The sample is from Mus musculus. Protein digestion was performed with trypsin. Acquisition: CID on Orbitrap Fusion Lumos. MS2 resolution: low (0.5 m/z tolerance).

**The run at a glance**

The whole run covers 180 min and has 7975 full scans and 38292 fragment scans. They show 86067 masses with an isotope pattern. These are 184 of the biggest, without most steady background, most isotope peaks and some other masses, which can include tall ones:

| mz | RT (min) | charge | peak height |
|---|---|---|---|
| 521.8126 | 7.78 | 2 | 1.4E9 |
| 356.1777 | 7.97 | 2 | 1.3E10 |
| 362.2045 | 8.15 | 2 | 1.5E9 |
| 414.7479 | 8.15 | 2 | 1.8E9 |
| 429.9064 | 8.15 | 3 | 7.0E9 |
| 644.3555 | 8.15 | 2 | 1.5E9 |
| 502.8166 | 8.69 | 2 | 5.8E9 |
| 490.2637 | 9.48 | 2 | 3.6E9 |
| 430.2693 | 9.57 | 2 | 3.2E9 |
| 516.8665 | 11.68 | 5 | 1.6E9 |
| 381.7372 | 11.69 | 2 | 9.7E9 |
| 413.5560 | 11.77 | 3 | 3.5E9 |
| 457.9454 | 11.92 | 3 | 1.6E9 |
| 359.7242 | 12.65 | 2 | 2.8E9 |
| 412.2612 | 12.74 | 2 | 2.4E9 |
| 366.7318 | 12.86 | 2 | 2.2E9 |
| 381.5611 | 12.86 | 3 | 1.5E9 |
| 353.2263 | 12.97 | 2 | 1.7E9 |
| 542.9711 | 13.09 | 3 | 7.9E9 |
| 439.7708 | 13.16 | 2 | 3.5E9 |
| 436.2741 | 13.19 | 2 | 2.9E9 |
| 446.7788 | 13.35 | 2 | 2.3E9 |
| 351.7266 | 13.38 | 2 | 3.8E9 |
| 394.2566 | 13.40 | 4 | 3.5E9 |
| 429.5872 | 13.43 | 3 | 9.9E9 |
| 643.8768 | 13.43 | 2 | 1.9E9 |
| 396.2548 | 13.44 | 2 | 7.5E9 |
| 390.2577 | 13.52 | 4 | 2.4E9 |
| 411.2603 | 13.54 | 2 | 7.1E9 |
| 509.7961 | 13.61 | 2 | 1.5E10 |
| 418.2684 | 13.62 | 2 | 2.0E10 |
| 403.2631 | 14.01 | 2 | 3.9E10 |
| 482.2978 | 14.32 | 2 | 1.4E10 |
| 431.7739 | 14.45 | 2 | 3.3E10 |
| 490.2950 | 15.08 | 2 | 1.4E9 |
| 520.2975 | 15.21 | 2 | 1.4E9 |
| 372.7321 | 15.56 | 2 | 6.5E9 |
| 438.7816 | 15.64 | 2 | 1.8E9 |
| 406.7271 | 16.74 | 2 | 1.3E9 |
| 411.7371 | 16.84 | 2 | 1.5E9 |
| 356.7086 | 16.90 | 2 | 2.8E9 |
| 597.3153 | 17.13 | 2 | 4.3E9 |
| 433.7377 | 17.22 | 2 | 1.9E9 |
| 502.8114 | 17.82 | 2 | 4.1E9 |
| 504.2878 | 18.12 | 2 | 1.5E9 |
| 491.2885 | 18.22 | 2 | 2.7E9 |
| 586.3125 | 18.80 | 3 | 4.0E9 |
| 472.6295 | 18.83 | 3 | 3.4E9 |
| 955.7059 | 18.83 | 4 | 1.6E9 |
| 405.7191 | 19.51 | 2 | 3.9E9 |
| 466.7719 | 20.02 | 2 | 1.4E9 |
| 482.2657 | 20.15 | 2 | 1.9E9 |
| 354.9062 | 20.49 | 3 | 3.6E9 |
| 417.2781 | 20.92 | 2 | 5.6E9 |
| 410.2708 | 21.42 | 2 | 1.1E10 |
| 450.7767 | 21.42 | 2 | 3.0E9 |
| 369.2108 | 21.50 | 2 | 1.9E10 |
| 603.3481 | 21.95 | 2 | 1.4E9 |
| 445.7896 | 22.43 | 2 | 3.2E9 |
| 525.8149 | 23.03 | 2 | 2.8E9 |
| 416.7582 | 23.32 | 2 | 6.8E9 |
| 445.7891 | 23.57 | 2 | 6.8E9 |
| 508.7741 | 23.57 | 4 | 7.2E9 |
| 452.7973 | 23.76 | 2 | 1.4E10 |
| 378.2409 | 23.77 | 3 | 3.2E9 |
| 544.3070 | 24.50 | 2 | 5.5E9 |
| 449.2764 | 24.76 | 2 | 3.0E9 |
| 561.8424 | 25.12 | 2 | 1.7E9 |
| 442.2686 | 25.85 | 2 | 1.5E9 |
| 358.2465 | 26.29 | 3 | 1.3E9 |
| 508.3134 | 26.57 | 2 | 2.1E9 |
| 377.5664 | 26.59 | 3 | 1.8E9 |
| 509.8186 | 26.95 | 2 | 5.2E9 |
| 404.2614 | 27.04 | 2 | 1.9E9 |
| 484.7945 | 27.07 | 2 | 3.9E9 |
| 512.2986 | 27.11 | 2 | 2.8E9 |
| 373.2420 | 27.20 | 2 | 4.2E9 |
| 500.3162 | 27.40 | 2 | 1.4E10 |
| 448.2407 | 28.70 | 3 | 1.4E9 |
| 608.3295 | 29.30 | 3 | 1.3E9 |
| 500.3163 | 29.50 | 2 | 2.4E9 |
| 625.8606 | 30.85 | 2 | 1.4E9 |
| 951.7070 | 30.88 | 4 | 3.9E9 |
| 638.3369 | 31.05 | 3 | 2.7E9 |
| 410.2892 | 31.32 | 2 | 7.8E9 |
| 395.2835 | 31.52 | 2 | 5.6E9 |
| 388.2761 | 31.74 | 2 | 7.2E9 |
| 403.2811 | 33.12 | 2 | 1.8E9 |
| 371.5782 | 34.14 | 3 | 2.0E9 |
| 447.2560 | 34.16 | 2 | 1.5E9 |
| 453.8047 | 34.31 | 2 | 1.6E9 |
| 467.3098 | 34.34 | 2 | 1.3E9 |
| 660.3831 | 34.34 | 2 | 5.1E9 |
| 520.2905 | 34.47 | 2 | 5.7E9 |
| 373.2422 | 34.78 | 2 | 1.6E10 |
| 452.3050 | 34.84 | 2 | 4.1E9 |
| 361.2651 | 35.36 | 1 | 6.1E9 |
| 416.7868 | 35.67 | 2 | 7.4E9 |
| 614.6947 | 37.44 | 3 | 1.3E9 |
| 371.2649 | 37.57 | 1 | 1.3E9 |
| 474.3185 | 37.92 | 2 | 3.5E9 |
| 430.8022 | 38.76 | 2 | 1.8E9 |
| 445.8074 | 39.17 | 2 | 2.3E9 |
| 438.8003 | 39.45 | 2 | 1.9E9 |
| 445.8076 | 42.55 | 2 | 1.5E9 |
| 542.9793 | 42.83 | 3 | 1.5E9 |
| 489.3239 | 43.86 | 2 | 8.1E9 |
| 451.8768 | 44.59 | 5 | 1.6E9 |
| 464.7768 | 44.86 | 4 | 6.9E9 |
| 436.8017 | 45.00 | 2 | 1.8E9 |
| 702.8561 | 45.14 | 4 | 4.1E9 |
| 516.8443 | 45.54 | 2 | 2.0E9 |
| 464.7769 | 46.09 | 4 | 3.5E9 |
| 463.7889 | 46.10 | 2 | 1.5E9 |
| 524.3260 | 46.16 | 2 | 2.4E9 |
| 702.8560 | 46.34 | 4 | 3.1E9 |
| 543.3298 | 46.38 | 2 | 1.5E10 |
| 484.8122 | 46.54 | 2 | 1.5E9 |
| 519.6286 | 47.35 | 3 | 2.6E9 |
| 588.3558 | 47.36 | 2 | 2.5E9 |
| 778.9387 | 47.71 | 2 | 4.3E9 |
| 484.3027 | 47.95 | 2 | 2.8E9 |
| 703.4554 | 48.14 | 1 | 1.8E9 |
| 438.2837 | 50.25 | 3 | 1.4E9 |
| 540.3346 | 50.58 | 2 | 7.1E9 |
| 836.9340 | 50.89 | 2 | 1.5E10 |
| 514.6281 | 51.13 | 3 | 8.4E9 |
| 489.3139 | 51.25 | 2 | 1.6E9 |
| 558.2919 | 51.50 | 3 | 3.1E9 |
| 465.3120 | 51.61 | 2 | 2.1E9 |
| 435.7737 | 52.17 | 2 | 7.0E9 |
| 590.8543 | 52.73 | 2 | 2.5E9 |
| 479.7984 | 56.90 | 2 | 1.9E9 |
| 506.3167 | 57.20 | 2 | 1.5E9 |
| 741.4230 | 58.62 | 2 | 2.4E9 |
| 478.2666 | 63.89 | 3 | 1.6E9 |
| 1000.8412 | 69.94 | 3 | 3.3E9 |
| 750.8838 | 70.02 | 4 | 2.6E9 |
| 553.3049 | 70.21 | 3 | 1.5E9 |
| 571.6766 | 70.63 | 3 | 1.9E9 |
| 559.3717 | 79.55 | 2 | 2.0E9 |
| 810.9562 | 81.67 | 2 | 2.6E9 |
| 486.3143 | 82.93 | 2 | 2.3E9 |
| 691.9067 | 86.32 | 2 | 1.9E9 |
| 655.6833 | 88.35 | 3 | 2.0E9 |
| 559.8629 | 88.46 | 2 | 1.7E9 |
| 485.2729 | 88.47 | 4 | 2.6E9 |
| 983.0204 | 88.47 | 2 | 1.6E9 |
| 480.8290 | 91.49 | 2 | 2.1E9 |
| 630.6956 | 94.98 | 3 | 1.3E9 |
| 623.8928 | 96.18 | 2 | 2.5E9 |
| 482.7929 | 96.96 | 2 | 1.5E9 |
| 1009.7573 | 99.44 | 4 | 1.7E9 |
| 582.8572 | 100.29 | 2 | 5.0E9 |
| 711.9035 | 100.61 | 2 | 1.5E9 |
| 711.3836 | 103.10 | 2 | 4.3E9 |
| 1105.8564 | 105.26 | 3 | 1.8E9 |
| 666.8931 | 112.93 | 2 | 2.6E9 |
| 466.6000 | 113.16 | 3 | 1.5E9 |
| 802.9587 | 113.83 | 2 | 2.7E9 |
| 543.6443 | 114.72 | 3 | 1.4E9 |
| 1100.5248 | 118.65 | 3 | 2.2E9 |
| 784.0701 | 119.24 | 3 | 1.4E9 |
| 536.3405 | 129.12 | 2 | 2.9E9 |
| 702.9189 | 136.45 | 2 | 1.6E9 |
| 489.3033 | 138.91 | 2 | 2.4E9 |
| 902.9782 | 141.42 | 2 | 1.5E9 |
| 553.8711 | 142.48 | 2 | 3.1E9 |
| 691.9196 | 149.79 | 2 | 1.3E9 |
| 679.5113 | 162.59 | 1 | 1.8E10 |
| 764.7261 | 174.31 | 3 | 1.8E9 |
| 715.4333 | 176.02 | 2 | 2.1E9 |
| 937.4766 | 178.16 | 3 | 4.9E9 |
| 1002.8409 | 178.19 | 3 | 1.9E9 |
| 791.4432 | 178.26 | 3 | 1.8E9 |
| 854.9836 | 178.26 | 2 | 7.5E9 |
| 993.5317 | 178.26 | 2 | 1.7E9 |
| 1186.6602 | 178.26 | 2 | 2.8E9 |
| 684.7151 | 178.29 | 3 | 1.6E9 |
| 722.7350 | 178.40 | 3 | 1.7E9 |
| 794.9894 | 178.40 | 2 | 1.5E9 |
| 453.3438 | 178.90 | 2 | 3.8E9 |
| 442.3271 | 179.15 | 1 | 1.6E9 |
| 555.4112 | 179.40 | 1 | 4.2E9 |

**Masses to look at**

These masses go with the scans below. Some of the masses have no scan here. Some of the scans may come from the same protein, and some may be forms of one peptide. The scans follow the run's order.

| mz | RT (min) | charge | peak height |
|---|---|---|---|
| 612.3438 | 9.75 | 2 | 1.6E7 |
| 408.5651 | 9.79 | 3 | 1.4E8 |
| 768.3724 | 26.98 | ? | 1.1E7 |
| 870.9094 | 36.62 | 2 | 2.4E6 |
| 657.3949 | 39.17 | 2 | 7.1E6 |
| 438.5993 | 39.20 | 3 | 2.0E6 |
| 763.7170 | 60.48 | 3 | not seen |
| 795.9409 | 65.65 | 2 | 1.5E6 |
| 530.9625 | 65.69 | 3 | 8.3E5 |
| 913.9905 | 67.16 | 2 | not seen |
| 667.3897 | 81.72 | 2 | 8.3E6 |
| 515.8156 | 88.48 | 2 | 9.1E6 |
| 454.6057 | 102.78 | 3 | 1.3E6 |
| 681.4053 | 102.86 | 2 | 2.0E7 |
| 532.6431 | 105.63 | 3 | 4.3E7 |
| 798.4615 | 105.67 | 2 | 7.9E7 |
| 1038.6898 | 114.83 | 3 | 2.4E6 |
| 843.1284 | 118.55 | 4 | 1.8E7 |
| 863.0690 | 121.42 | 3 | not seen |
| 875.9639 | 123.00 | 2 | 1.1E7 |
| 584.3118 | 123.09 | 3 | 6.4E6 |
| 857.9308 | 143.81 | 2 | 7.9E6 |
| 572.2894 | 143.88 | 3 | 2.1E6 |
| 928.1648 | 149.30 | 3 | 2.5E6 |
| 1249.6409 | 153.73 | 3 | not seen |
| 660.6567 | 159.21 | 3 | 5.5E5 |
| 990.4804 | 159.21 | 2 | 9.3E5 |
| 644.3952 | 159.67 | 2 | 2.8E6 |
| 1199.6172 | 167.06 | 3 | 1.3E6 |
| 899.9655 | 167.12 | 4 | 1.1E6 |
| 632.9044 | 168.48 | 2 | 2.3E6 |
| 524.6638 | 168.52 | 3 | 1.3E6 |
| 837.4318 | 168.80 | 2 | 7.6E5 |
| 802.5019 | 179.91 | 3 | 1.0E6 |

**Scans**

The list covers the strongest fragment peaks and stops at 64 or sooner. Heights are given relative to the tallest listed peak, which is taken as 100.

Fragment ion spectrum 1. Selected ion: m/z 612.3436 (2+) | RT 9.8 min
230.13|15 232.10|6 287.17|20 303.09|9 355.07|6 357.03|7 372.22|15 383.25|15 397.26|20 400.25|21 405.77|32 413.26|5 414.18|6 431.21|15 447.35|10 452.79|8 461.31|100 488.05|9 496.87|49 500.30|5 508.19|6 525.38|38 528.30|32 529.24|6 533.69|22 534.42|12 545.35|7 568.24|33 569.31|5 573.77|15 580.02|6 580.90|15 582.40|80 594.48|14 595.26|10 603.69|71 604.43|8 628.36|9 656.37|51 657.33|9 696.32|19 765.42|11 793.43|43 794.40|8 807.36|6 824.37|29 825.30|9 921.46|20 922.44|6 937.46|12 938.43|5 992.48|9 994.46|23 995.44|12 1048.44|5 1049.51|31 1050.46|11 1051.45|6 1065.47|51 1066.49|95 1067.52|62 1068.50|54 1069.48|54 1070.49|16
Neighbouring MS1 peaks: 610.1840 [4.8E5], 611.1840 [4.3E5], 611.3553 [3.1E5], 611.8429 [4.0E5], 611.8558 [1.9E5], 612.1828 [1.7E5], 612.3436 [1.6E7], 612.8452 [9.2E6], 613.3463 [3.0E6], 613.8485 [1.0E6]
Peptide call: [+229.1629]-GLQQHQAGR
Match probability: 0.99
Source protein: Mitochondrial inner membrane protein Mpv17 (Mpv17, P19258)
Labelled peaks: {"232.10": "y2", "287.17": "b1", "303.09": "y3", "372.22": "a2", "383.25": "b2-NH3", "397.26": "b5 2+", "400.25": "b2", "414.18": "y4-NH3", "431.21": "y4", "461.31": "b6 2+", "496.87": "b7 2+", "500.30": "a3", "525.38": "b8 2+", "528.30": "b3", "529.24": "b3 iso1", "568.24": "y5", "569.31": "y5 iso1", "603.69": "precursor-H2O 2+", "628.36": "a4", "656.37": "b4", "657.33": "b4 iso1", "696.32": "y6", "765.42": "a5", "793.43": "b5", "794.40": "b5 iso1", "807.36": "y7-NH3", "824.37": "y7", "825.30": "y7 iso1", "921.46": "b6", "922.44": "b6 iso1", "937.46": "y8", "938.43": "y8 iso1", "992.48": "b7", "1049.51": "b8", "1050.46": "b8 iso1"}

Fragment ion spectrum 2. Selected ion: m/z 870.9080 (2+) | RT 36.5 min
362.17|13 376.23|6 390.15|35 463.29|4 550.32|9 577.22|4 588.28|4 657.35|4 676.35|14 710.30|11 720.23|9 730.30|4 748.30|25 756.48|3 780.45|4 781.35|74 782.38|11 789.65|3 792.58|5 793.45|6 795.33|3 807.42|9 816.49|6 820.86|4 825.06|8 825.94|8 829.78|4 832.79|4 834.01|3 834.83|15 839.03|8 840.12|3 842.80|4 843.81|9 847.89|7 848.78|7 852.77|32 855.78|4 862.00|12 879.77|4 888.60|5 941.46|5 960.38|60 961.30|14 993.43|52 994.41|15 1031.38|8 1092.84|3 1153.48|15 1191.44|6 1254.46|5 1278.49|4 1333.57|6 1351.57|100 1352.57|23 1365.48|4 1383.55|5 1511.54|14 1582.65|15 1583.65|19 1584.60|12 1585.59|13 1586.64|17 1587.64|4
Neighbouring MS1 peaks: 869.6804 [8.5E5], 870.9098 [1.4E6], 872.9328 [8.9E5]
Peptide call: [+229.1629]-C[+57.0215]PTC[+57.0215]PDAC[+57.0215]SSK[+229.1629]
Match probability: 0.99
Source protein: Integrin beta-5 (Itgb5, O70309)
Labelled peaks: {"362.17": "a1", "376.23": "y1", "390.15": "b1", "463.29": "y2", "550.32": "y3", "577.22": "y8 2+", "588.28": "b3", "676.35": "y10 2+", "710.30": "y4", "720.23": "a4", "730.30": "b4-H2O", "748.30": "b4", "781.35": "y5", "782.38": "y5 iso1", "862.00": "precursor-H2O 2+", "960.38": "b6", "961.30": "b6 iso1", "993.43": "y7", "994.41": "y7 iso1", "1031.38": "b7", "1153.48": "y8", "1191.44": "b8", "1254.46": "y9", "1278.49": "b9", "1333.57": "y10-H2O", "1351.57": "y10", "1352.57": "y10 iso1", "1365.48": "b10"}

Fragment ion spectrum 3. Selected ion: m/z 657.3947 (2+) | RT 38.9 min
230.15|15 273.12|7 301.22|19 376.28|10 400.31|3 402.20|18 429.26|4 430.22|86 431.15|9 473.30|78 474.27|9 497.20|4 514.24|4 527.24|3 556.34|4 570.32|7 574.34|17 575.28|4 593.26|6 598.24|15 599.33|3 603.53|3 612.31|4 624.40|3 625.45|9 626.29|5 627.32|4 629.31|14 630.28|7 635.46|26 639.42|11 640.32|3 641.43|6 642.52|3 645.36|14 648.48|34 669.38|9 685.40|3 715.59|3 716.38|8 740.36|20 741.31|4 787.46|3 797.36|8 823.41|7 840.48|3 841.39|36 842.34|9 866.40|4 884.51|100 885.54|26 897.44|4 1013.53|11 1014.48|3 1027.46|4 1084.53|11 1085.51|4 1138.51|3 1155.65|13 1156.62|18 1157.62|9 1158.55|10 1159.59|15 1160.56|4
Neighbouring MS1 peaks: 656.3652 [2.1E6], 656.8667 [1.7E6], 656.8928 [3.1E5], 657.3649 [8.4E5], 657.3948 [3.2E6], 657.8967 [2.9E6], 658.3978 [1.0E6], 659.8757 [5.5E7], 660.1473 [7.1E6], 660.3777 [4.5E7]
Peptide call: [+229.1629]-AEPAAATPK[+229.1629]
Match probability: 0.99
Source protein: SAYSvFN domain-containing protein 1 (Saysd1, Q8K190)
Labelled peaks: {"273.12": "a1", "301.22": "b1", "376.28": "y1", "402.20": "a2", "430.22": "b2", "431.15": "b2 iso1", "473.30": "y2", "474.27": "y2 iso1", "527.24": "b3", "556.34": "y3-H2O", "570.32": "a4", "574.34": "y3", "575.28": "y3 iso1", "598.24": "b4", "599.33": "b4 iso1", "641.43": "a5", "645.36": "y4", "648.48": "precursor-H2O 2+", "669.38": "b5", "716.38": "y5", "740.36": "b6", "741.31": "b6 iso1", "787.46": "y6", "823.41": "b7-H2O", "841.39": "b7", "842.34": "b7 iso1", "884.51": "y7", "885.54": "y7 iso1", "1013.53": "y8", "1014.48": "y8 iso1"}

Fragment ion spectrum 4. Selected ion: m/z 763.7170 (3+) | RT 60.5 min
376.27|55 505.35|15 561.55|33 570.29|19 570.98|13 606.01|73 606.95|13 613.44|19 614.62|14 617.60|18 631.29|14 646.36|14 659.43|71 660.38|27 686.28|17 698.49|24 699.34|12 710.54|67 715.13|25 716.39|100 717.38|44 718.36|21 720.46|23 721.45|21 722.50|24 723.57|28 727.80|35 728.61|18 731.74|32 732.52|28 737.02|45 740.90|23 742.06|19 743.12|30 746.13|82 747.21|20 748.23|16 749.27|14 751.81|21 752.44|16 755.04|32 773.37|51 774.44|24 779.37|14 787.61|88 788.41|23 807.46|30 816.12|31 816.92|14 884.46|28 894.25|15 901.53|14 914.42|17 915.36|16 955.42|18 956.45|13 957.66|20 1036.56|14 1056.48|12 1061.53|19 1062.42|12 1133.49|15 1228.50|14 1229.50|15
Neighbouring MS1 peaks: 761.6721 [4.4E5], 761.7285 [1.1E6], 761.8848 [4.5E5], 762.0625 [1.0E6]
Peptide call: [+229.1629]-C[+57.0215]PSAAPAATTAC[+57.0215]QGGPGEK[+229.1629]
Match probability: 0.99
Source protein: Inactive tyrosine-protein kinase PRAG1 (Prag1, Q571I4)
Labelled peaks: {"376.27": "y1", "505.35": "y2", "570.29": "b10-H2O 2+", "606.01": "b11-H2O 2+", "617.60": "y10 2+", "659.43": "y4", "660.38": "y4 iso1", "716.39": "y5 or b5", "773.37": "y6", "774.44": "y6 iso1", "787.61": "y14 2+ or b14 2+", "816.12": "b15 2+", "884.46": "b7", "901.53": "y7", "955.42": "b8", "956.45": "b8 iso1", "957.66": "b18 2+", "1056.48": "b9", "1061.53": "y8", "1062.42": "y8 iso1"}

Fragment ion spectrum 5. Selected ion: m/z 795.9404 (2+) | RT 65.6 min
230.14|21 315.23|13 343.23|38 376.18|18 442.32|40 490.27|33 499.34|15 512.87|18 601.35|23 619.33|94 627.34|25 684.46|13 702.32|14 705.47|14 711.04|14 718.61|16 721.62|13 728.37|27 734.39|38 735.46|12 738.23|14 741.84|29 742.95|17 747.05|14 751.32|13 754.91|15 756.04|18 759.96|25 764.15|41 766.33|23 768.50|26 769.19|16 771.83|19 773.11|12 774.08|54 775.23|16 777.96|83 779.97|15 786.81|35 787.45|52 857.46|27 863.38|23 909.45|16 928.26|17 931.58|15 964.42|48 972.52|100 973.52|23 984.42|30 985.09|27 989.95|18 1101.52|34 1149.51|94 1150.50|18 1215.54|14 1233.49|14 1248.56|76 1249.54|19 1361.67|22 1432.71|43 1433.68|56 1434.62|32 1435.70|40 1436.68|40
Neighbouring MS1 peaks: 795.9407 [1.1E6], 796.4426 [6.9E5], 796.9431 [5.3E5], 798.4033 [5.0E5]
Peptide call: [+229.1629]-LVGQTEDENK[+229.1629]
Match probability: 0.99
Source protein: Zinc finger and BTB domain-containing protein 44 (Zbtb44, Q8R0A2)
Labelled peaks: {"315.23": "a1", "343.23": "b1", "376.18": "y1", "442.32": "b2", "490.27": "y2", "499.34": "b3", "601.35": "y3-H2O", "619.33": "y3", "627.34": "b4", "728.37": "b5", "734.39": "y4", "735.46": "y4 iso1", "786.81": "precursor-H2O 2+", "857.46": "b6", "863.38": "y5", "964.42": "y6", "972.52": "b7", "973.52": "b7 iso1", "1101.52": "b8", "1149.51": "y8", "1150.50": "y8 iso1", "1215.54": "b9", "1248.56": "y9", "1249.54": "y9 iso1"}

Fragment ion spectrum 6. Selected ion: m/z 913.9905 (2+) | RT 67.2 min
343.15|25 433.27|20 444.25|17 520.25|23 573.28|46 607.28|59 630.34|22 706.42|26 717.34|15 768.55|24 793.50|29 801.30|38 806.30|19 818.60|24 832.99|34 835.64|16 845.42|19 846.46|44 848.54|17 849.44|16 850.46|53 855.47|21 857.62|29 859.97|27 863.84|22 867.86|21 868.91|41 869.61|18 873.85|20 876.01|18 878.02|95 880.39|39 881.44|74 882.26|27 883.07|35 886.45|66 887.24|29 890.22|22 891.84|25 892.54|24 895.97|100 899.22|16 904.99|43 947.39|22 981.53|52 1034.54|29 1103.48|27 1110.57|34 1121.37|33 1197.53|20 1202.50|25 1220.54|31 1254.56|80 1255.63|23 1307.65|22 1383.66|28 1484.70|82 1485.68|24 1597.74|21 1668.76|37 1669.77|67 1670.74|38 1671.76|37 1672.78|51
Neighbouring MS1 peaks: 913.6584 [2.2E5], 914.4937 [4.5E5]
Peptide call: [+229.1629]-LTEGSETSSVSSGK[+229.1629]
Match probability: 0.99
Source protein: Nuclear protein MDM1 (Mdm1, Q9D067)
Labelled peaks: {"343.15": "b1", "433.27": "y2", "444.25": "b2", "520.25": "y3", "573.28": "b3", "607.28": "y4", "630.34": "b4", "706.42": "y5", "717.34": "b5", "793.50": "y6", "846.46": "b6", "880.39": "y7", "904.99": "precursor-H2O 2+", "947.39": "b7", "981.53": "y8", "1034.54": "b8", "1103.48": "b9-H2O", "1110.57": "y9", "1121.37": "b9", "1197.53": "y10", "1202.50": "b10-H2O", "1220.54": "b10", "1254.56": "y11", "1255.63": "y11 iso1", "1307.65": "b11", "1383.66": "y12", "1484.70": "y13", "1485.68": "y13 iso1"}

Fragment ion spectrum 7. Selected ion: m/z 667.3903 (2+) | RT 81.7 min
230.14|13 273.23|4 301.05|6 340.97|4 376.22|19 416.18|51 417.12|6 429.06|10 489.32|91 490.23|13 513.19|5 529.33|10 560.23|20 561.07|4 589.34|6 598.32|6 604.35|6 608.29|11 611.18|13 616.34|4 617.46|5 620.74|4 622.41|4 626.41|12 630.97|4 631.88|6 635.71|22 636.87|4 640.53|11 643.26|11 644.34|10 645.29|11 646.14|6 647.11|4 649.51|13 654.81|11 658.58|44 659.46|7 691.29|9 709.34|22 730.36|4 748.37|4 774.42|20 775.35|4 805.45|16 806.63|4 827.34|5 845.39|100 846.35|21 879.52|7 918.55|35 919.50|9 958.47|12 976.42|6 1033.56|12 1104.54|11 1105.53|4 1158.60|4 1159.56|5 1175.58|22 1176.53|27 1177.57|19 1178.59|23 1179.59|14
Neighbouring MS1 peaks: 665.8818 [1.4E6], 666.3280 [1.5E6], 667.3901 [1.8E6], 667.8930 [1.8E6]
Peptide call: [+229.1629]-ADLNSDIK[+229.1629]
Match probability: 0.99
Source protein: Major urinary protein 4 (Mup4, P11590)
Labelled peaks: {"273.23": "a1", "301.05": "b1", "376.22": "y1", "416.18": "b2", "417.12": "b2 iso1", "489.32": "y2", "490.23": "y2 iso1", "529.33": "b3", "604.35": "y3", "626.41": "b4-NH3", "643.26": "b4", "658.58": "precursor-H2O 2+", "691.29": "y4", "730.36": "b5", "805.45": "y5", "806.63": "y5 iso1", "827.34": "b6-H2O", "845.39": "b6", "846.35": "b6 iso1", "918.55": "y6", "919.50": "y6 iso1", "958.47": "b7", "1033.56": "y7"}

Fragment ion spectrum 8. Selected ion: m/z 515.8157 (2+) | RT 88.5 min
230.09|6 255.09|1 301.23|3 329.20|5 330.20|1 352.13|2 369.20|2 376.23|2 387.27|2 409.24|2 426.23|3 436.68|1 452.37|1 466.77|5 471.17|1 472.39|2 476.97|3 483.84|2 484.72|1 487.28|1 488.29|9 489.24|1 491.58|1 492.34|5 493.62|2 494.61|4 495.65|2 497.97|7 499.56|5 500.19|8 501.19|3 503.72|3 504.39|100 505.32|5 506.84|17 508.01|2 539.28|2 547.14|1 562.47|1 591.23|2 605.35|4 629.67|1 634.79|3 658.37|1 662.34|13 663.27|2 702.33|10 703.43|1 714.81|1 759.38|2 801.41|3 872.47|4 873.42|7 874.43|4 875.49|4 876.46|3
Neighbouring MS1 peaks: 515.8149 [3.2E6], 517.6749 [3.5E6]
Peptide call: [+229.1629]-VYLGPPR
Match probability: 0.99
Source protein: Rho guanine nucleotide exchange factor 10-like protein (Arhgef10l, A2AWP8)
Labelled peaks: {"301.23": "a1", "329.20": "b1", "352.13": "y3-NH3", "409.24": "y4-NH3", "426.23": "y4", "492.34": "b2", "506.84": "precursor-H2O 2+", "539.28": "y5", "605.35": "b3", "662.34": "b4", "663.27": "b4 iso1", "702.33": "y6", "703.43": "y6 iso1"}

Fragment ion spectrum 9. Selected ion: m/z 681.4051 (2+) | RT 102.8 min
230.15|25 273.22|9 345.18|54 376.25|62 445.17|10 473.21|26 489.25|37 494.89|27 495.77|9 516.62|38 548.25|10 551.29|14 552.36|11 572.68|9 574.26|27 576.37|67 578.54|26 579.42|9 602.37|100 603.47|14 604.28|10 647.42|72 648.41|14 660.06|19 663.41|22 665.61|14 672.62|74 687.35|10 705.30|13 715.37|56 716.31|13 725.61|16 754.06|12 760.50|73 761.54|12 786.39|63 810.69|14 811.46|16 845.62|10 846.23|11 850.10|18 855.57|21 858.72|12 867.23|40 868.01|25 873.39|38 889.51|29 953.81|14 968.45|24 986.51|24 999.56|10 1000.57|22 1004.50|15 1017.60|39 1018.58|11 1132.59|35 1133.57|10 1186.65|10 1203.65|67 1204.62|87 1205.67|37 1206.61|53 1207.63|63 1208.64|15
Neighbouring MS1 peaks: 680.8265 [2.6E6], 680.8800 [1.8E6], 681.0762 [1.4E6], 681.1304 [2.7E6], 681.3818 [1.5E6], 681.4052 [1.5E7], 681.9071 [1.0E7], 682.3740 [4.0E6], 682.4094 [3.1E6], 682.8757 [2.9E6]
Peptide call: [+229.1629]-DQELASLK[+229.1629]
Match probability: 0.99
Source protein: Nuclear mitotic apparatus protein 1 (Numa1, E9Q7G0)
Labelled peaks: {"345.18": "b1", "376.25": "y1", "445.17": "a2 or y6 2+", "473.21": "b2", "489.25": "y2", "574.26": "a3", "576.37": "y3", "602.37": "b3", "603.47": "b3 iso1", "647.42": "y4", "648.41": "y4 iso1", "672.62": "precursor-H2O 2+", "687.35": "a4", "715.37": "b4", "716.31": "b4 iso1", "760.50": "y5", "761.54": "y5 iso1", "786.39": "b5", "873.39": "b6", "889.51": "y6", "968.45": "b7-H2O", "986.51": "b7", "999.56": "y7-H2O", "1000.57": "y7-NH3", "1017.60": "y7", "1018.58": "y7 iso1"}

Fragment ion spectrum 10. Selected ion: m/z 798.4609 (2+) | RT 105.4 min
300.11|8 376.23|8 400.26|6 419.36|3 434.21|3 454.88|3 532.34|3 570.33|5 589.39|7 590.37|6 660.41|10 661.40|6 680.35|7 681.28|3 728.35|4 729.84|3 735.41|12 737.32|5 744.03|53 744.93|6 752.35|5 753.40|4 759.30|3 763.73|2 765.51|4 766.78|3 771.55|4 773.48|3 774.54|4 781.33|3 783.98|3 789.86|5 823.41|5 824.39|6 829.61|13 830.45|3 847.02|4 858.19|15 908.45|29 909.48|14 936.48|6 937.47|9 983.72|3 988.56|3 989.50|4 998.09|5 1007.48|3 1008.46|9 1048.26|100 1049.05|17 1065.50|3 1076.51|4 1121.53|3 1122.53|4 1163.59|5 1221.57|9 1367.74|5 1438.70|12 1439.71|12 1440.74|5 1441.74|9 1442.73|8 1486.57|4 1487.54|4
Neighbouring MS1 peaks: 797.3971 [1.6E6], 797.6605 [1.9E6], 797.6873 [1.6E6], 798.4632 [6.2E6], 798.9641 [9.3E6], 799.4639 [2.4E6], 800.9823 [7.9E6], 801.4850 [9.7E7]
Peptide call: [+229.1629]-GFSSGSAIAGGVK[+229.1629]
Match probability: 0.90
Source protein: Keratin, type II cytoskeletal 4 (Krt4, P07744) (or a close relative)
Labelled peaks: {"376.23": "y1", "434.21": "b2", "532.34": "y3", "589.39": "y4", "660.41": "y5", "752.35": "b6", "773.48": "y6", "823.41": "b7", "908.45": "a8", "936.48": "b8", "988.56": "y9", "989.50": "b9-H2O", "1007.48": "b9", "1121.53": "b11"}

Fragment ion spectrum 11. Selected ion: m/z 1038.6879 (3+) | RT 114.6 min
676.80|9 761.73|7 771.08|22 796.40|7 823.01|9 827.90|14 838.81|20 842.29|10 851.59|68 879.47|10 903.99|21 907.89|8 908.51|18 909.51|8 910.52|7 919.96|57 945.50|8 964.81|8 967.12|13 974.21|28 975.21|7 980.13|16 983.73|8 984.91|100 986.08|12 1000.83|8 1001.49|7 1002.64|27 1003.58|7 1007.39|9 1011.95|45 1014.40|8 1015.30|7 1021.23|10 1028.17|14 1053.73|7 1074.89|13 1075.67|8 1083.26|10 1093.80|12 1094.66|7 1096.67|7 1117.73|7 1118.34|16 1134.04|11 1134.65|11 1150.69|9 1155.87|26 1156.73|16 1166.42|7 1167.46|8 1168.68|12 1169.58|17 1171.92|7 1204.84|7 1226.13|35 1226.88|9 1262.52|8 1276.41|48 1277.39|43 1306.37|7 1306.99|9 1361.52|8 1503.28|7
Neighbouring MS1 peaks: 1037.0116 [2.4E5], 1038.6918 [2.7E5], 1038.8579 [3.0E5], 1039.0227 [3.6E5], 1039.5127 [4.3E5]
Peptide call: no peptide assigned

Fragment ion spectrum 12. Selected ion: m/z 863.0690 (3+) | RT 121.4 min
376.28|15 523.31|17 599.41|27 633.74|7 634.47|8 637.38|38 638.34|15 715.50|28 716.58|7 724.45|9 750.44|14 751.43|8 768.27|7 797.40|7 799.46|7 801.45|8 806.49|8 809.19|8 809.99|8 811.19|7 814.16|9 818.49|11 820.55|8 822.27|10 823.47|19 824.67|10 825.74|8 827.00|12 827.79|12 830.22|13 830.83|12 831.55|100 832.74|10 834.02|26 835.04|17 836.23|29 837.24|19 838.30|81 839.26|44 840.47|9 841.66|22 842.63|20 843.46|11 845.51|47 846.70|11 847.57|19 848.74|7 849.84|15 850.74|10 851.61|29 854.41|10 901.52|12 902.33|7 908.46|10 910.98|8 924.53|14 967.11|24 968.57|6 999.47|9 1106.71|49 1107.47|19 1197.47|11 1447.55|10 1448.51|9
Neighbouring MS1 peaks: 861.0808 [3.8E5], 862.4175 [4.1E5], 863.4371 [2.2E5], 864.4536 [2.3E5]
Peptide call: [+229.1629]-M[+15.9949]VDSM[+15.9949]ENESYSESSLNFK[+229.1629]
Match probability: 0.90
Source protein: Oxygen-regulated protein 1 (Rp1, P56716)
Labelled peaks: {"376.28": "y1", "523.31": "y2", "599.41": "b8 2+", "633.74": "b9-H2O 2+", "637.38": "y3", "638.34": "y3 iso1", "715.50": "b10-H2O 2+", "724.45": "b10 2+", "750.44": "y4", "751.43": "y4 iso1", "768.27": "b11 2+", "797.40": "a5", "823.47": "b12-H2O 2+", "924.53": "y6", "967.11": "b15-H2O 2+", "1106.71": "b17 2+", "1197.47": "b8", "1447.55": "b10", "1448.51": "b10 iso1"}

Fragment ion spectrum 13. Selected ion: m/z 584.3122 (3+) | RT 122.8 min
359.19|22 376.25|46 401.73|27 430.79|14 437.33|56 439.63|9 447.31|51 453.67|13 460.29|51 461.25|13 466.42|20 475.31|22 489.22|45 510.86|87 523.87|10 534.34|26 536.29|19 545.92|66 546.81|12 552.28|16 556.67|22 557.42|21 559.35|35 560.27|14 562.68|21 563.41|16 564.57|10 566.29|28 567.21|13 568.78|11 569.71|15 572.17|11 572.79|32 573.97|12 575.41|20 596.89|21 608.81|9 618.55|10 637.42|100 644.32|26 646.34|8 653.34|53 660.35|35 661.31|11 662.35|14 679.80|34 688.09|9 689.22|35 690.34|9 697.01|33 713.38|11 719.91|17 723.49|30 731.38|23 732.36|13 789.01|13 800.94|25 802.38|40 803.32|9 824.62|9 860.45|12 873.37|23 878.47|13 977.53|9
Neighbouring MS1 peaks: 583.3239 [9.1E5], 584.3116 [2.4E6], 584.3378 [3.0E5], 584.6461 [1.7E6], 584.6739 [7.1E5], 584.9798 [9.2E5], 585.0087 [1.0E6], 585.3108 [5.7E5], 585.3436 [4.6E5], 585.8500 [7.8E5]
Peptide call: [+229.1629]-SNEEIAM[+15.9949]ATVTALR
Match probability: 0.99
Source protein: Fructose-bisphosphate aldolase A (Aldoa, P05064)
Labelled peaks: {"359.19": "y3", "439.63": "y8 2+", "460.29": "y4", "461.25": "y4 iso1", "475.31": "y9 2+", "510.86": "b7 2+", "559.35": "y5", "637.42": "b10-H2O 2+", "646.34": "b10 2+", "660.35": "y6", "661.31": "y6 iso1", "689.22": "b4", "690.34": "b4 iso1", "697.01": "b11 2+", "723.49": "b12-H2O 2+", "731.38": "y7", "789.01": "b13 2+", "802.38": "b5", "803.32": "b5 iso1", "873.37": "b6", "878.47": "y8"}

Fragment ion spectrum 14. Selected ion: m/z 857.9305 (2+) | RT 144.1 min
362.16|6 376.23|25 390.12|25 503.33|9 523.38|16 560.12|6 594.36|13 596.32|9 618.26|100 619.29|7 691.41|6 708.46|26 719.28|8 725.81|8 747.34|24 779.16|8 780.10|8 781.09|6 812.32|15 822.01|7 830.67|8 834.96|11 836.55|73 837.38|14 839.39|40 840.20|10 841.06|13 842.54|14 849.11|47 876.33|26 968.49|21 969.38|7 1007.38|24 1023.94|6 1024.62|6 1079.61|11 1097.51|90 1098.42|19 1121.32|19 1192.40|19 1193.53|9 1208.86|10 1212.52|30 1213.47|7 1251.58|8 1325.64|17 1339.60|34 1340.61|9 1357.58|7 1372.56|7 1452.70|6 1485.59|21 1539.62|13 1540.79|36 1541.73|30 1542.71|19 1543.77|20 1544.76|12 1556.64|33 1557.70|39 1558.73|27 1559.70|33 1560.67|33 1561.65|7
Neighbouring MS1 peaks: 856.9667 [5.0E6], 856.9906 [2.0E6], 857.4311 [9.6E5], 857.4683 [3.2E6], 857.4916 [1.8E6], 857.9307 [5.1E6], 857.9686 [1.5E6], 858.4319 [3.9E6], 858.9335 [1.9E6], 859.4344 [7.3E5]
Peptide call: [+229.1629]-C[+57.0215]LDEEMNAFK[+229.1629]
Match probability: 0.99
Source protein: Septin-6 (Septin6, Q9R1T4)
Labelled peaks: {"362.16": "a1", "376.23": "y1", "390.12": "b1", "503.33": "b2", "523.38": "y2", "594.36": "y3", "618.26": "b3", "619.29": "b3 iso1", "691.41": "y4-NH3", "708.46": "y4", "719.28": "a4", "747.34": "b4", "839.39": "y5", "840.20": "y5 iso1", "849.11": "precursor-H2O 2+", "876.33": "b5", "968.49": "y6", "969.38": "y6 iso1", "1007.38": "b6", "1097.51": "y7", "1098.42": "y7 iso1", "1121.32": "b7", "1192.40": "b8", "1193.53": "b8 iso1", "1212.52": "y8", "1213.47": "y8 iso1", "1325.64": "y9", "1339.60": "b9", "1340.61": "b9 iso1"}

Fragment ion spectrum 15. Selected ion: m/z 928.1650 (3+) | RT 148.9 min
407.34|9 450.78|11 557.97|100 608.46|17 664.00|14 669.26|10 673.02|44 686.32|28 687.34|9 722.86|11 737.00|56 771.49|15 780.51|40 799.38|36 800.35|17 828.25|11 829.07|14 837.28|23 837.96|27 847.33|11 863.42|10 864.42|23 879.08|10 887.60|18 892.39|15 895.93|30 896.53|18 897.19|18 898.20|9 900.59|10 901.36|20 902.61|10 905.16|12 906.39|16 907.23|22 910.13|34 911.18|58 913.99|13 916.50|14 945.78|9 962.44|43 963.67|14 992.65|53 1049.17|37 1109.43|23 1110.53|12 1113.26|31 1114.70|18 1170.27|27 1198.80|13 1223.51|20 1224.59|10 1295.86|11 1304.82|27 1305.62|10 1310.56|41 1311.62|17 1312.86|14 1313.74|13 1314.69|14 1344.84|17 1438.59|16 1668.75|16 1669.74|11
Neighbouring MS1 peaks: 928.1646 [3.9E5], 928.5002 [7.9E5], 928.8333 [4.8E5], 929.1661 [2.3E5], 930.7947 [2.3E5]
Peptide call: [+229.1629]-K[+229.1629]LISVDTEQSNFYLQNGPDR
Match probability: 0.99
Source protein: Ceruloplasmin (Cp, Q61147)
Labelled peaks: {"407.34": "b3 2+", "450.78": "b4 2+", "557.97": "b6 2+", "608.46": "b7 2+", "669.26": "y6-NH3", "673.02": "b8 2+", "686.32": "y6", "687.34": "y6 iso1", "737.00": "b9 2+", "771.49": "b10-H2O 2+", "780.51": "b10 2+", "799.38": "y7", "800.35": "y7 iso1", "837.96": "b11 2+", "892.39": "y15 2+", "900.59": "b4", "911.18": "b12 2+", "962.44": "y8", "992.65": "b13 2+", "1049.17": "b14 2+", "1109.43": "y9", "1110.53": "y9 iso1", "1113.26": "b15 2+", "1114.70": "b6", "1170.27": "b16 2+", "1198.80": "b17 2+ or b7-NH3", "1223.51": "y10", "1224.59": "y10 iso1", "1295.86": "b19-H2O 2+", "1304.82": "b19 2+", "1310.56": "y11", "1311.62": "y11 iso1", "1344.84": "b8", "1438.59": "y12", "1668.75": "y14", "1669.74": "y14 iso1"}

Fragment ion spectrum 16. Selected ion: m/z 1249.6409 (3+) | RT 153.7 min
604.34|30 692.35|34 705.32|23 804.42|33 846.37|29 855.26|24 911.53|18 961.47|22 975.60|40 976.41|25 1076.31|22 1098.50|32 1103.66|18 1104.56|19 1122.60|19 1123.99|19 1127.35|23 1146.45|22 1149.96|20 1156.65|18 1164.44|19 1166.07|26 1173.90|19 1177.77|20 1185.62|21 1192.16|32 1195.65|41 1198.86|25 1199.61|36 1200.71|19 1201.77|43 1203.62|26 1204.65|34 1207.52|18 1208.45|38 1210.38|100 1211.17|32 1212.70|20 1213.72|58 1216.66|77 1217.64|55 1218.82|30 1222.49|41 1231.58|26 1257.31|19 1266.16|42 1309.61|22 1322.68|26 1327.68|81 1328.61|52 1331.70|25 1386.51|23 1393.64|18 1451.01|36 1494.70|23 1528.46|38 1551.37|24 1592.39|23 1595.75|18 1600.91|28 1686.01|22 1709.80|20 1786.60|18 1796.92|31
Peptide call: [+229.1629]-FEGEPATHTQPGVQLQSN[+0.9840]TYDLQESNVGLK[+229.1629]
Match probability: 0.40
Could also be: [+229.1629]-FEGEPATHTQPGVQLQ[+0.9840]SNTYDLQESNVGLK[+229.1629], probability 0.25; [+229.1629]-FEGEPATHTQPGVQLQSNTYDLQESNVGLK[+229.1629] selected as M+1, probability 0.15; [+229.1629]-FEGEPATHTQPGVQ[+0.9840]LQSNTYDLQESNVGLK[+229.1629], probability 0.10
Source protein: Septin-6 (Septin6, Q9R1T4)
Labelled peaks under the best match: {"692.35": "b4", "911.53": "b15 2+", "961.47": "b7", "975.60": "y7", "976.41": "y7 iso1", "1098.50": "b8", "1103.66": "y8", "1127.35": "b19 2+", "1199.61": "b9", "1200.71": "b9 iso1", "1208.45": "b20 2+", "1210.38": "y20 2+", "1216.66": "y9", "1217.64": "y9 iso1", "1257.31": "b21-H2O 2+", "1266.16": "b21 2+", "1309.61": "b10-H2O", "1322.68": "b22 2+", "1327.68": "b10", "1328.61": "b10 iso1", "1331.70": "y10", "1393.64": "y23 2+", "1451.01": "b24 2+", "1494.70": "b25 2+ or y11", "1528.46": "y26 2+", "1592.39": "b27-H2O 2+", "1595.75": "y12", "1686.01": "y29 2+"}

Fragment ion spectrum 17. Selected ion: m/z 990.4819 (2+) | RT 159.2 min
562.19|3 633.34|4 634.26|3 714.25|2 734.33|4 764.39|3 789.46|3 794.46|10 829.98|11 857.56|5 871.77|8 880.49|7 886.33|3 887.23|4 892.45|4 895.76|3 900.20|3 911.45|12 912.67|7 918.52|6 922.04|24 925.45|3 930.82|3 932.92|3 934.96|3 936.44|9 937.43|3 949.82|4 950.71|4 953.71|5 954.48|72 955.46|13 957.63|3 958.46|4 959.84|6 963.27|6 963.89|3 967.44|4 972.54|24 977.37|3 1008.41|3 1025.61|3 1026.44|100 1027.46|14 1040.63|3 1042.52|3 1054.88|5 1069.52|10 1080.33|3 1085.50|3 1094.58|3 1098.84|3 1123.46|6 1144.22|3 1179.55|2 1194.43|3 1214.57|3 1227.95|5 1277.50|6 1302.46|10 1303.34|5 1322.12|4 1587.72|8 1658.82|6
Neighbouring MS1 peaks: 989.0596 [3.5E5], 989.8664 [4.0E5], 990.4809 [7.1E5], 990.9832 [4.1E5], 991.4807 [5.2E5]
Peptide call: [+229.1629]-FGNSEFDPPGPNVATTT
Match probability: 0.90
Source protein: Eukaryotic translation initiation factor 3 subunit G (Eif3g, Q9Z1D1)
Labelled peaks: {"764.39": "b5", "857.56": "y9", "911.45": "b6", "936.44": "y10-H2O", "954.48": "y10", "955.46": "y10 iso1", "1008.41": "b7-H2O", "1026.44": "b7", "1027.46": "b7 iso1", "1069.52": "y11", "1123.46": "b8", "1277.50": "b10", "1587.72": "b13", "1658.82": "b14"}

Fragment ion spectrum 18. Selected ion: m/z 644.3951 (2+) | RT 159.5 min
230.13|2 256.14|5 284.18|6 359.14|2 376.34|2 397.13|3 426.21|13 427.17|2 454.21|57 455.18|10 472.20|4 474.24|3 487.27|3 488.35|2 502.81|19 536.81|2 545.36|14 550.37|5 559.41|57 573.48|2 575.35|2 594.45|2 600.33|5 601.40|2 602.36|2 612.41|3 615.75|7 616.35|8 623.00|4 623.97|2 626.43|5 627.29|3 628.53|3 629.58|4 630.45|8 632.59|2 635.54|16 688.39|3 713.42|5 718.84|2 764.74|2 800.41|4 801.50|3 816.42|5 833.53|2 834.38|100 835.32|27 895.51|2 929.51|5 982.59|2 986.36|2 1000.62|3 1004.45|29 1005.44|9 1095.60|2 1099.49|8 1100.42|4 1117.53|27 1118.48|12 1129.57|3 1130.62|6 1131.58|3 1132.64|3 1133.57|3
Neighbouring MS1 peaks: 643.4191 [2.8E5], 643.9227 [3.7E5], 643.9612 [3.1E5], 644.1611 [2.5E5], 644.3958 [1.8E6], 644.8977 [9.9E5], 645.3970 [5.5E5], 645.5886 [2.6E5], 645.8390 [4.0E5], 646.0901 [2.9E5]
Peptide call: [+229.1629]-EQLLSLSLR
Match probability: 0.90
Source protein: Type II inositol 3,4-bisphosphate 4-phosphatase (Inpp4b, Q6P1Y8)
Labelled peaks: {"487.27": "b2", "575.35": "y5", "600.33": "b3", "601.40": "b3 iso1", "635.54": "precursor-H2O 2+", "688.39": "y6", "713.42": "b4", "800.41": "b5", "895.51": "b6-H2O", "929.51": "y8", "982.59": "b7-H2O", "1000.62": "b7", "1095.60": "b8-H2O"}

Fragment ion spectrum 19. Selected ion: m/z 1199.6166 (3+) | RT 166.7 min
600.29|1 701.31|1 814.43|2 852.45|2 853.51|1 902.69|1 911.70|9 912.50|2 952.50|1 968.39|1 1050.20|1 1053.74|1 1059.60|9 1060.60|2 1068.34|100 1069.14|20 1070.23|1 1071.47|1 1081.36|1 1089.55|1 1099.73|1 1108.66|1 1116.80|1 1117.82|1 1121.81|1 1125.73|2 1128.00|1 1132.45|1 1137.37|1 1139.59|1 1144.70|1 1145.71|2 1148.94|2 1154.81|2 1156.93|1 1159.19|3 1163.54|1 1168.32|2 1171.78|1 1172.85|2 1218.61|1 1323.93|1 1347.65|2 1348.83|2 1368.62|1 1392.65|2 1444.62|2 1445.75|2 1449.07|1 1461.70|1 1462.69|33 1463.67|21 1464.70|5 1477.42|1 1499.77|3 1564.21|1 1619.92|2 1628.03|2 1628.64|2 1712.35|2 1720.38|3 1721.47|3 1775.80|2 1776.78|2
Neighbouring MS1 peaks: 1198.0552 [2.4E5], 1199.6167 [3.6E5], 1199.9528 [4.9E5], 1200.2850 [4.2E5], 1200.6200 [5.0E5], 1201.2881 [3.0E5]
Peptide call: [+229.1629]-LQETLSSTEEDPSEPLVQNYRVPQPLNQR
Match probability: 0.99
Source protein: Carbonic anhydrase 14 (Ca14, Q9WVT6)
Labelled peaks: {"852.45": "y7", "853.51": "y7 iso1", "911.70": "y15 2+", "1068.34": "y18 2+", "1125.73": "y19 2+", "1348.83": "y23 2+", "1392.65": "y24 2+", "1462.69": "b11", "1463.67": "b11 iso1", "1775.80": "b14", "1776.78": "b14 iso1"}

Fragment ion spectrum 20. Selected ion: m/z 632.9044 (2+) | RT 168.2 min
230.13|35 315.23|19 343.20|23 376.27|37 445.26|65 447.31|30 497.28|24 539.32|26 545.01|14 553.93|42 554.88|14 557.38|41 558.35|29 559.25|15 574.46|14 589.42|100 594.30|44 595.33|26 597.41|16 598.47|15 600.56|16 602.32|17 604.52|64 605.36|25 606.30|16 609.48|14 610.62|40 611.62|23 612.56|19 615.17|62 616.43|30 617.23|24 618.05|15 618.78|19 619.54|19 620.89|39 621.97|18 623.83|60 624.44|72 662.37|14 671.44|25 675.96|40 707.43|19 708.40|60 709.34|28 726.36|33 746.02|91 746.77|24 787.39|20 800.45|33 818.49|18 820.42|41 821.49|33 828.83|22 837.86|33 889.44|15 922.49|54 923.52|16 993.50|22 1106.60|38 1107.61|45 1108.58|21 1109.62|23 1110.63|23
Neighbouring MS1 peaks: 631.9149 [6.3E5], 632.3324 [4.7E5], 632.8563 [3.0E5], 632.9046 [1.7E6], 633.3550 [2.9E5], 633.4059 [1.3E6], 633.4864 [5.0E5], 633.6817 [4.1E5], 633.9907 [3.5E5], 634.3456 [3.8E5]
Peptide call: [+229.1629]-ITNLFAK[+229.1629]
Match probability: 0.99
Source protein: Serpin B11 (Serpinb11, Q9CQV3)
Labelled peaks: {"315.23": "a1", "343.20": "b1", "376.27": "y1", "447.31": "y2", "558.35": "b3", "594.30": "y3", "623.83": "precursor-H2O 2+", "671.44": "b4", "707.43": "y4", "800.45": "b5-H2O", "818.49": "b5", "821.49": "y5", "889.44": "b6", "922.49": "y6", "923.52": "y6 iso1"}

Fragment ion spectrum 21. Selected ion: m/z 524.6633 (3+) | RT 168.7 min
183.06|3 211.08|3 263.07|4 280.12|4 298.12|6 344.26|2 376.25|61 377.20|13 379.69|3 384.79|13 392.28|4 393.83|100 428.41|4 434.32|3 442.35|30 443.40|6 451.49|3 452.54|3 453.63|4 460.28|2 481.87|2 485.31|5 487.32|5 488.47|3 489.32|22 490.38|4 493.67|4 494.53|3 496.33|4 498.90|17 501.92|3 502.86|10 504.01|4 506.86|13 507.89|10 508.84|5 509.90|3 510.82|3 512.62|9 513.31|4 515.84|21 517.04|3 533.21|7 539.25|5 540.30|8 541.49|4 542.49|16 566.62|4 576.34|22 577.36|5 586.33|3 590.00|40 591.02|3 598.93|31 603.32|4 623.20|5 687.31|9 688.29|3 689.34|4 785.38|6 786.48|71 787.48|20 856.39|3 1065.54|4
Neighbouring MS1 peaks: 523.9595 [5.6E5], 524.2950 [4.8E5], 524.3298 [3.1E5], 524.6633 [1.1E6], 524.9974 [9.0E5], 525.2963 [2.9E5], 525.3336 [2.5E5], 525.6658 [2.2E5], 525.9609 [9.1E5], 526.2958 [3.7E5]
Peptide call: [+229.1629]-TQIDVPLSLK[+229.1629]
Match probability: 0.99
Source protein: Receptor-interacting serine/threonine-protein kinase 1 (Ripk1, Q60855)
Labelled peaks: {"376.25": "y1", "377.20": "y1 iso1", "384.79": "b5-H2O 2+ or y5-H2O 2+", "393.83": "y5 2+ or b5 2+", "442.35": "b6 2+", "489.32": "y2", "490.38": "y2 iso1", "498.90": "b7 2+", "542.49": "b8 2+", "576.34": "y3", "577.36": "y3 iso1", "590.00": "b9-H2O 2+", "598.93": "b9 2+", "687.31": "b4", "688.29": "b4 iso1", "689.34": "y4", "786.48": "y5", "787.48": "y5 iso1", "1065.54": "b8-H2O"}

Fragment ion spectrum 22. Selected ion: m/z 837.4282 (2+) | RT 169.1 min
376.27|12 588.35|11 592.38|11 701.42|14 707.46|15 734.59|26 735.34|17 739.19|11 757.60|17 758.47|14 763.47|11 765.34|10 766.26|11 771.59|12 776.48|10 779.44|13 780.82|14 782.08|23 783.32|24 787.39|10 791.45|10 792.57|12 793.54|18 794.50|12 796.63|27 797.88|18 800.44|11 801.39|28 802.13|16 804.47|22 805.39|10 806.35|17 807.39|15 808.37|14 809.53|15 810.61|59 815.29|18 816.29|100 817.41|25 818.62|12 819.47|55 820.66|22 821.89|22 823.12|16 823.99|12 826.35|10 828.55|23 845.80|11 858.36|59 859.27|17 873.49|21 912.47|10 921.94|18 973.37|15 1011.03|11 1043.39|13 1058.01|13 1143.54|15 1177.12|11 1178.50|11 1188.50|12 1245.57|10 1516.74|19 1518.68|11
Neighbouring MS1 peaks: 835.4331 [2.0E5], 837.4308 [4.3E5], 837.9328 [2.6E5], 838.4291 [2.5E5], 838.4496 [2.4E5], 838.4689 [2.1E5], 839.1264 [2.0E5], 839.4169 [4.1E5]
Peptide call: [+229.1629]-GMLGIDGFTNYTR
Match probability: 0.90
Source protein: 1-phosphatidylinositol 4,5-bisphosphate phosphodiesterase eta-2 (Plch2, A2AP18)
Labelled peaks: {"588.35": "b4", "701.42": "b5", "783.32": "y6-H2O", "801.39": "y6", "816.29": "b6", "817.41": "b6 iso1", "828.55": "precursor-H2O 2+", "858.36": "y7", "859.27": "y7 iso1", "873.49": "b7", "973.37": "y8", "1143.54": "y10"}

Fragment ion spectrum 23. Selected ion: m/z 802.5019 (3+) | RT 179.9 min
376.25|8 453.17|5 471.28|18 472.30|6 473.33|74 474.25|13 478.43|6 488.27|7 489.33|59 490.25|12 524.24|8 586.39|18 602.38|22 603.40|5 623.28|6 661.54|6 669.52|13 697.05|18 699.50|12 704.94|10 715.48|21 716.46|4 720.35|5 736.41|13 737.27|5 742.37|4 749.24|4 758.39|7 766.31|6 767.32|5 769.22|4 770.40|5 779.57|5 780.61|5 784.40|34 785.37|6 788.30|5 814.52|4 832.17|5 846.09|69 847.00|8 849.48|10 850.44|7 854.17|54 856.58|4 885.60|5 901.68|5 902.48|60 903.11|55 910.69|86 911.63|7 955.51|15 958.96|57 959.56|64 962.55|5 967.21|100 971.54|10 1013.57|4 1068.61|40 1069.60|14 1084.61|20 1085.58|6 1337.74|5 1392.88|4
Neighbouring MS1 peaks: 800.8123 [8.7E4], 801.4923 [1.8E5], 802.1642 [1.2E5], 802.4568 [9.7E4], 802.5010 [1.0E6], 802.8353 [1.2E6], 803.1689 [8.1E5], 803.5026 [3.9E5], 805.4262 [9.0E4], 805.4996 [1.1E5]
Peptide call: [+229.1629]-VTIAQGGVLPNIQAVLLP[+15.9949]K[+229.1629]
Match probability: 0.40
Source protein: Histone H2AX (H2ax, P27661) (or a close relative), if the peptide is right
Labelled peaks: {"376.25": "y1", "471.28": "y2-H2O", "489.33": "y2", "490.25": "y2 iso1", "586.39": "a4", "602.38": "y3", "603.40": "y3 iso1", "669.52": "y10 2+", "697.05": "b12 2+", "715.48": "y4", "716.46": "y4 iso1", "742.37": "b5", "814.52": "y5", "846.09": "b15 2+", "856.58": "b7", "885.60": "y6", "902.48": "b16 2+", "955.51": "b8", "959.56": "b17 2+", "1013.57": "y7", "1068.61": "b9", "1069.60": "b9 iso1", "1337.74": "y10", "1392.88": "b12"}

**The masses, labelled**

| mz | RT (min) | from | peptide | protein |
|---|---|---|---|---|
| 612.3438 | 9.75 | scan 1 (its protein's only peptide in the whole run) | [+229.1629]-GLQQHQAGR | Mpv17 (rests on one peptide) |
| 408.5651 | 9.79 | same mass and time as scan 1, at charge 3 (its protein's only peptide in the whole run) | [+229.1629]-GLQQHQAGR | Mpv17 (rests on one peptide) |
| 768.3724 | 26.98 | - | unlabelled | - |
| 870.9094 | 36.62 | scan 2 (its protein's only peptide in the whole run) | [+229.1629]-C[+57.0215]PTC[+57.0215]PDAC[+57.0215]SSK[+229.1629] | Itgb5 (rests on one peptide) |
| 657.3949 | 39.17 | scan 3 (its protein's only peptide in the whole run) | [+229.1629]-AEPAAATPK[+229.1629] | Saysd1 (rests on one peptide) |
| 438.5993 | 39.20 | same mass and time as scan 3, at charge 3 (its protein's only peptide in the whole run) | [+229.1629]-AEPAAATPK[+229.1629] | Saysd1 (rests on one peptide) |
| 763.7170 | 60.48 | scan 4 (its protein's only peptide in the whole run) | [+229.1629]-C[+57.0215]PSAAPAATTAC[+57.0215]QGGPGEK[+229.1629] | Prag1 (rests on one peptide) |
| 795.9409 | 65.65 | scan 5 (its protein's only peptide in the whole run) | [+229.1629]-LVGQTEDENK[+229.1629] | Zbtb44 (rests on one peptide) |
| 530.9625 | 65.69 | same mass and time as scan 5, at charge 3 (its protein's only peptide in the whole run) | [+229.1629]-LVGQTEDENK[+229.1629] | Zbtb44 (rests on one peptide) |
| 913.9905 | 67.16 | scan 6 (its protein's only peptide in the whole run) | [+229.1629]-LTEGSETSSVSSGK[+229.1629] | Mdm1 (rests on one peptide) |
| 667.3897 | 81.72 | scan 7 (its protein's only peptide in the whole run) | [+229.1629]-ADLNSDIK[+229.1629] | Mup4 (rests on one peptide) |
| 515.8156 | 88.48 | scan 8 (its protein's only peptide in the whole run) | [+229.1629]-VYLGPPR | Arhgef10l (rests on one peptide) |
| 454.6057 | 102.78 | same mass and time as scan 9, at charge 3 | [+229.1629]-DQELASLK[+229.1629] | Numa1 |
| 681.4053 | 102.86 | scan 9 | [+229.1629]-DQELASLK[+229.1629] | Numa1 |
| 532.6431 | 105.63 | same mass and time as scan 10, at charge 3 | [+229.1629]-GFSSGSAIAGGVK[+229.1629] | Krt4 (or a close relative) |
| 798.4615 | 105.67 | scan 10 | [+229.1629]-GFSSGSAIAGGVK[+229.1629] | Krt4 (or a close relative) |
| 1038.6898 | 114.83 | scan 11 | unlabelled | - |
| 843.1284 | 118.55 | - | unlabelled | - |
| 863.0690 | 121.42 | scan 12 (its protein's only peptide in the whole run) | [+229.1629]-M[+15.9949]VDSM[+15.9949]ENESYSESSLNFK[+229.1629] | Rp1 (rests on one peptide) |
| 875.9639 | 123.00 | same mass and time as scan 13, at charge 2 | [+229.1629]-SNEEIAM[+15.9949]ATVTALR | Aldoa |
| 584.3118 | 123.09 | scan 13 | [+229.1629]-SNEEIAM[+15.9949]ATVTALR | Aldoa |
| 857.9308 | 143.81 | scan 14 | [+229.1629]-C[+57.0215]LDEEMNAFK[+229.1629] | Septin6 |
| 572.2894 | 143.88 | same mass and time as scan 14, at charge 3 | [+229.1629]-C[+57.0215]LDEEMNAFK[+229.1629] | Septin6 |
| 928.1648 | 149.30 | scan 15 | [+229.1629]-K[+229.1629]LISVDTEQSNFYLQNGPDR | Cp |
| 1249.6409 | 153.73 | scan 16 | [+229.1629]-FEGEPATHTQPGVQLQSN[+0.9840]TYDLQESNVGLK[+229.1629] (modification uncertain) | Septin6 |
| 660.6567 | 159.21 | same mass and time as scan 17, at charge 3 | [+229.1629]-FGNSEFDPPGPNVATTT | Eif3g |
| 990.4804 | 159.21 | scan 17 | [+229.1629]-FGNSEFDPPGPNVATTT | Eif3g |
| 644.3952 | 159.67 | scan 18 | [+229.1629]-EQLLSLSLR | Inpp4b |
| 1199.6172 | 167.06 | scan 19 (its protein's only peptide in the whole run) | [+229.1629]-LQETLSSTEEDPSEPLVQNYRVPQPLNQR | Ca14 (rests on one peptide) |
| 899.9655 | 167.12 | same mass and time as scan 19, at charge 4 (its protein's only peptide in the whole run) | [+229.1629]-LQETLSSTEEDPSEPLVQNYRVPQPLNQR | Ca14 (rests on one peptide) |
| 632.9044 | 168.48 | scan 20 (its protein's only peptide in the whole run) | [+229.1629]-ITNLFAK[+229.1629] | Serpinb11 (rests on one peptide) |
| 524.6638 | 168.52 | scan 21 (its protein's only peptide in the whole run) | [+229.1629]-TQIDVPLSLK[+229.1629] | Ripk1 (rests on one peptide) |
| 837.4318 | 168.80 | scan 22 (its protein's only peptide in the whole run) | [+229.1629]-GMLGIDGFTNYTR | Plch2 (rests on one peptide) |
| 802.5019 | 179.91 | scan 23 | [+229.1629]-VTIAQGGVLPNIQAVLLP[+15.9949]K[+229.1629] (only a guess) | H2ax (or a close relative), if the peptide is right |

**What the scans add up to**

- Scans 14 and 16: 2 peptides of Septin-6 (Septin6, Q9R1T4). These scans cover residues 67-96 and 388-397 of its 434 residues.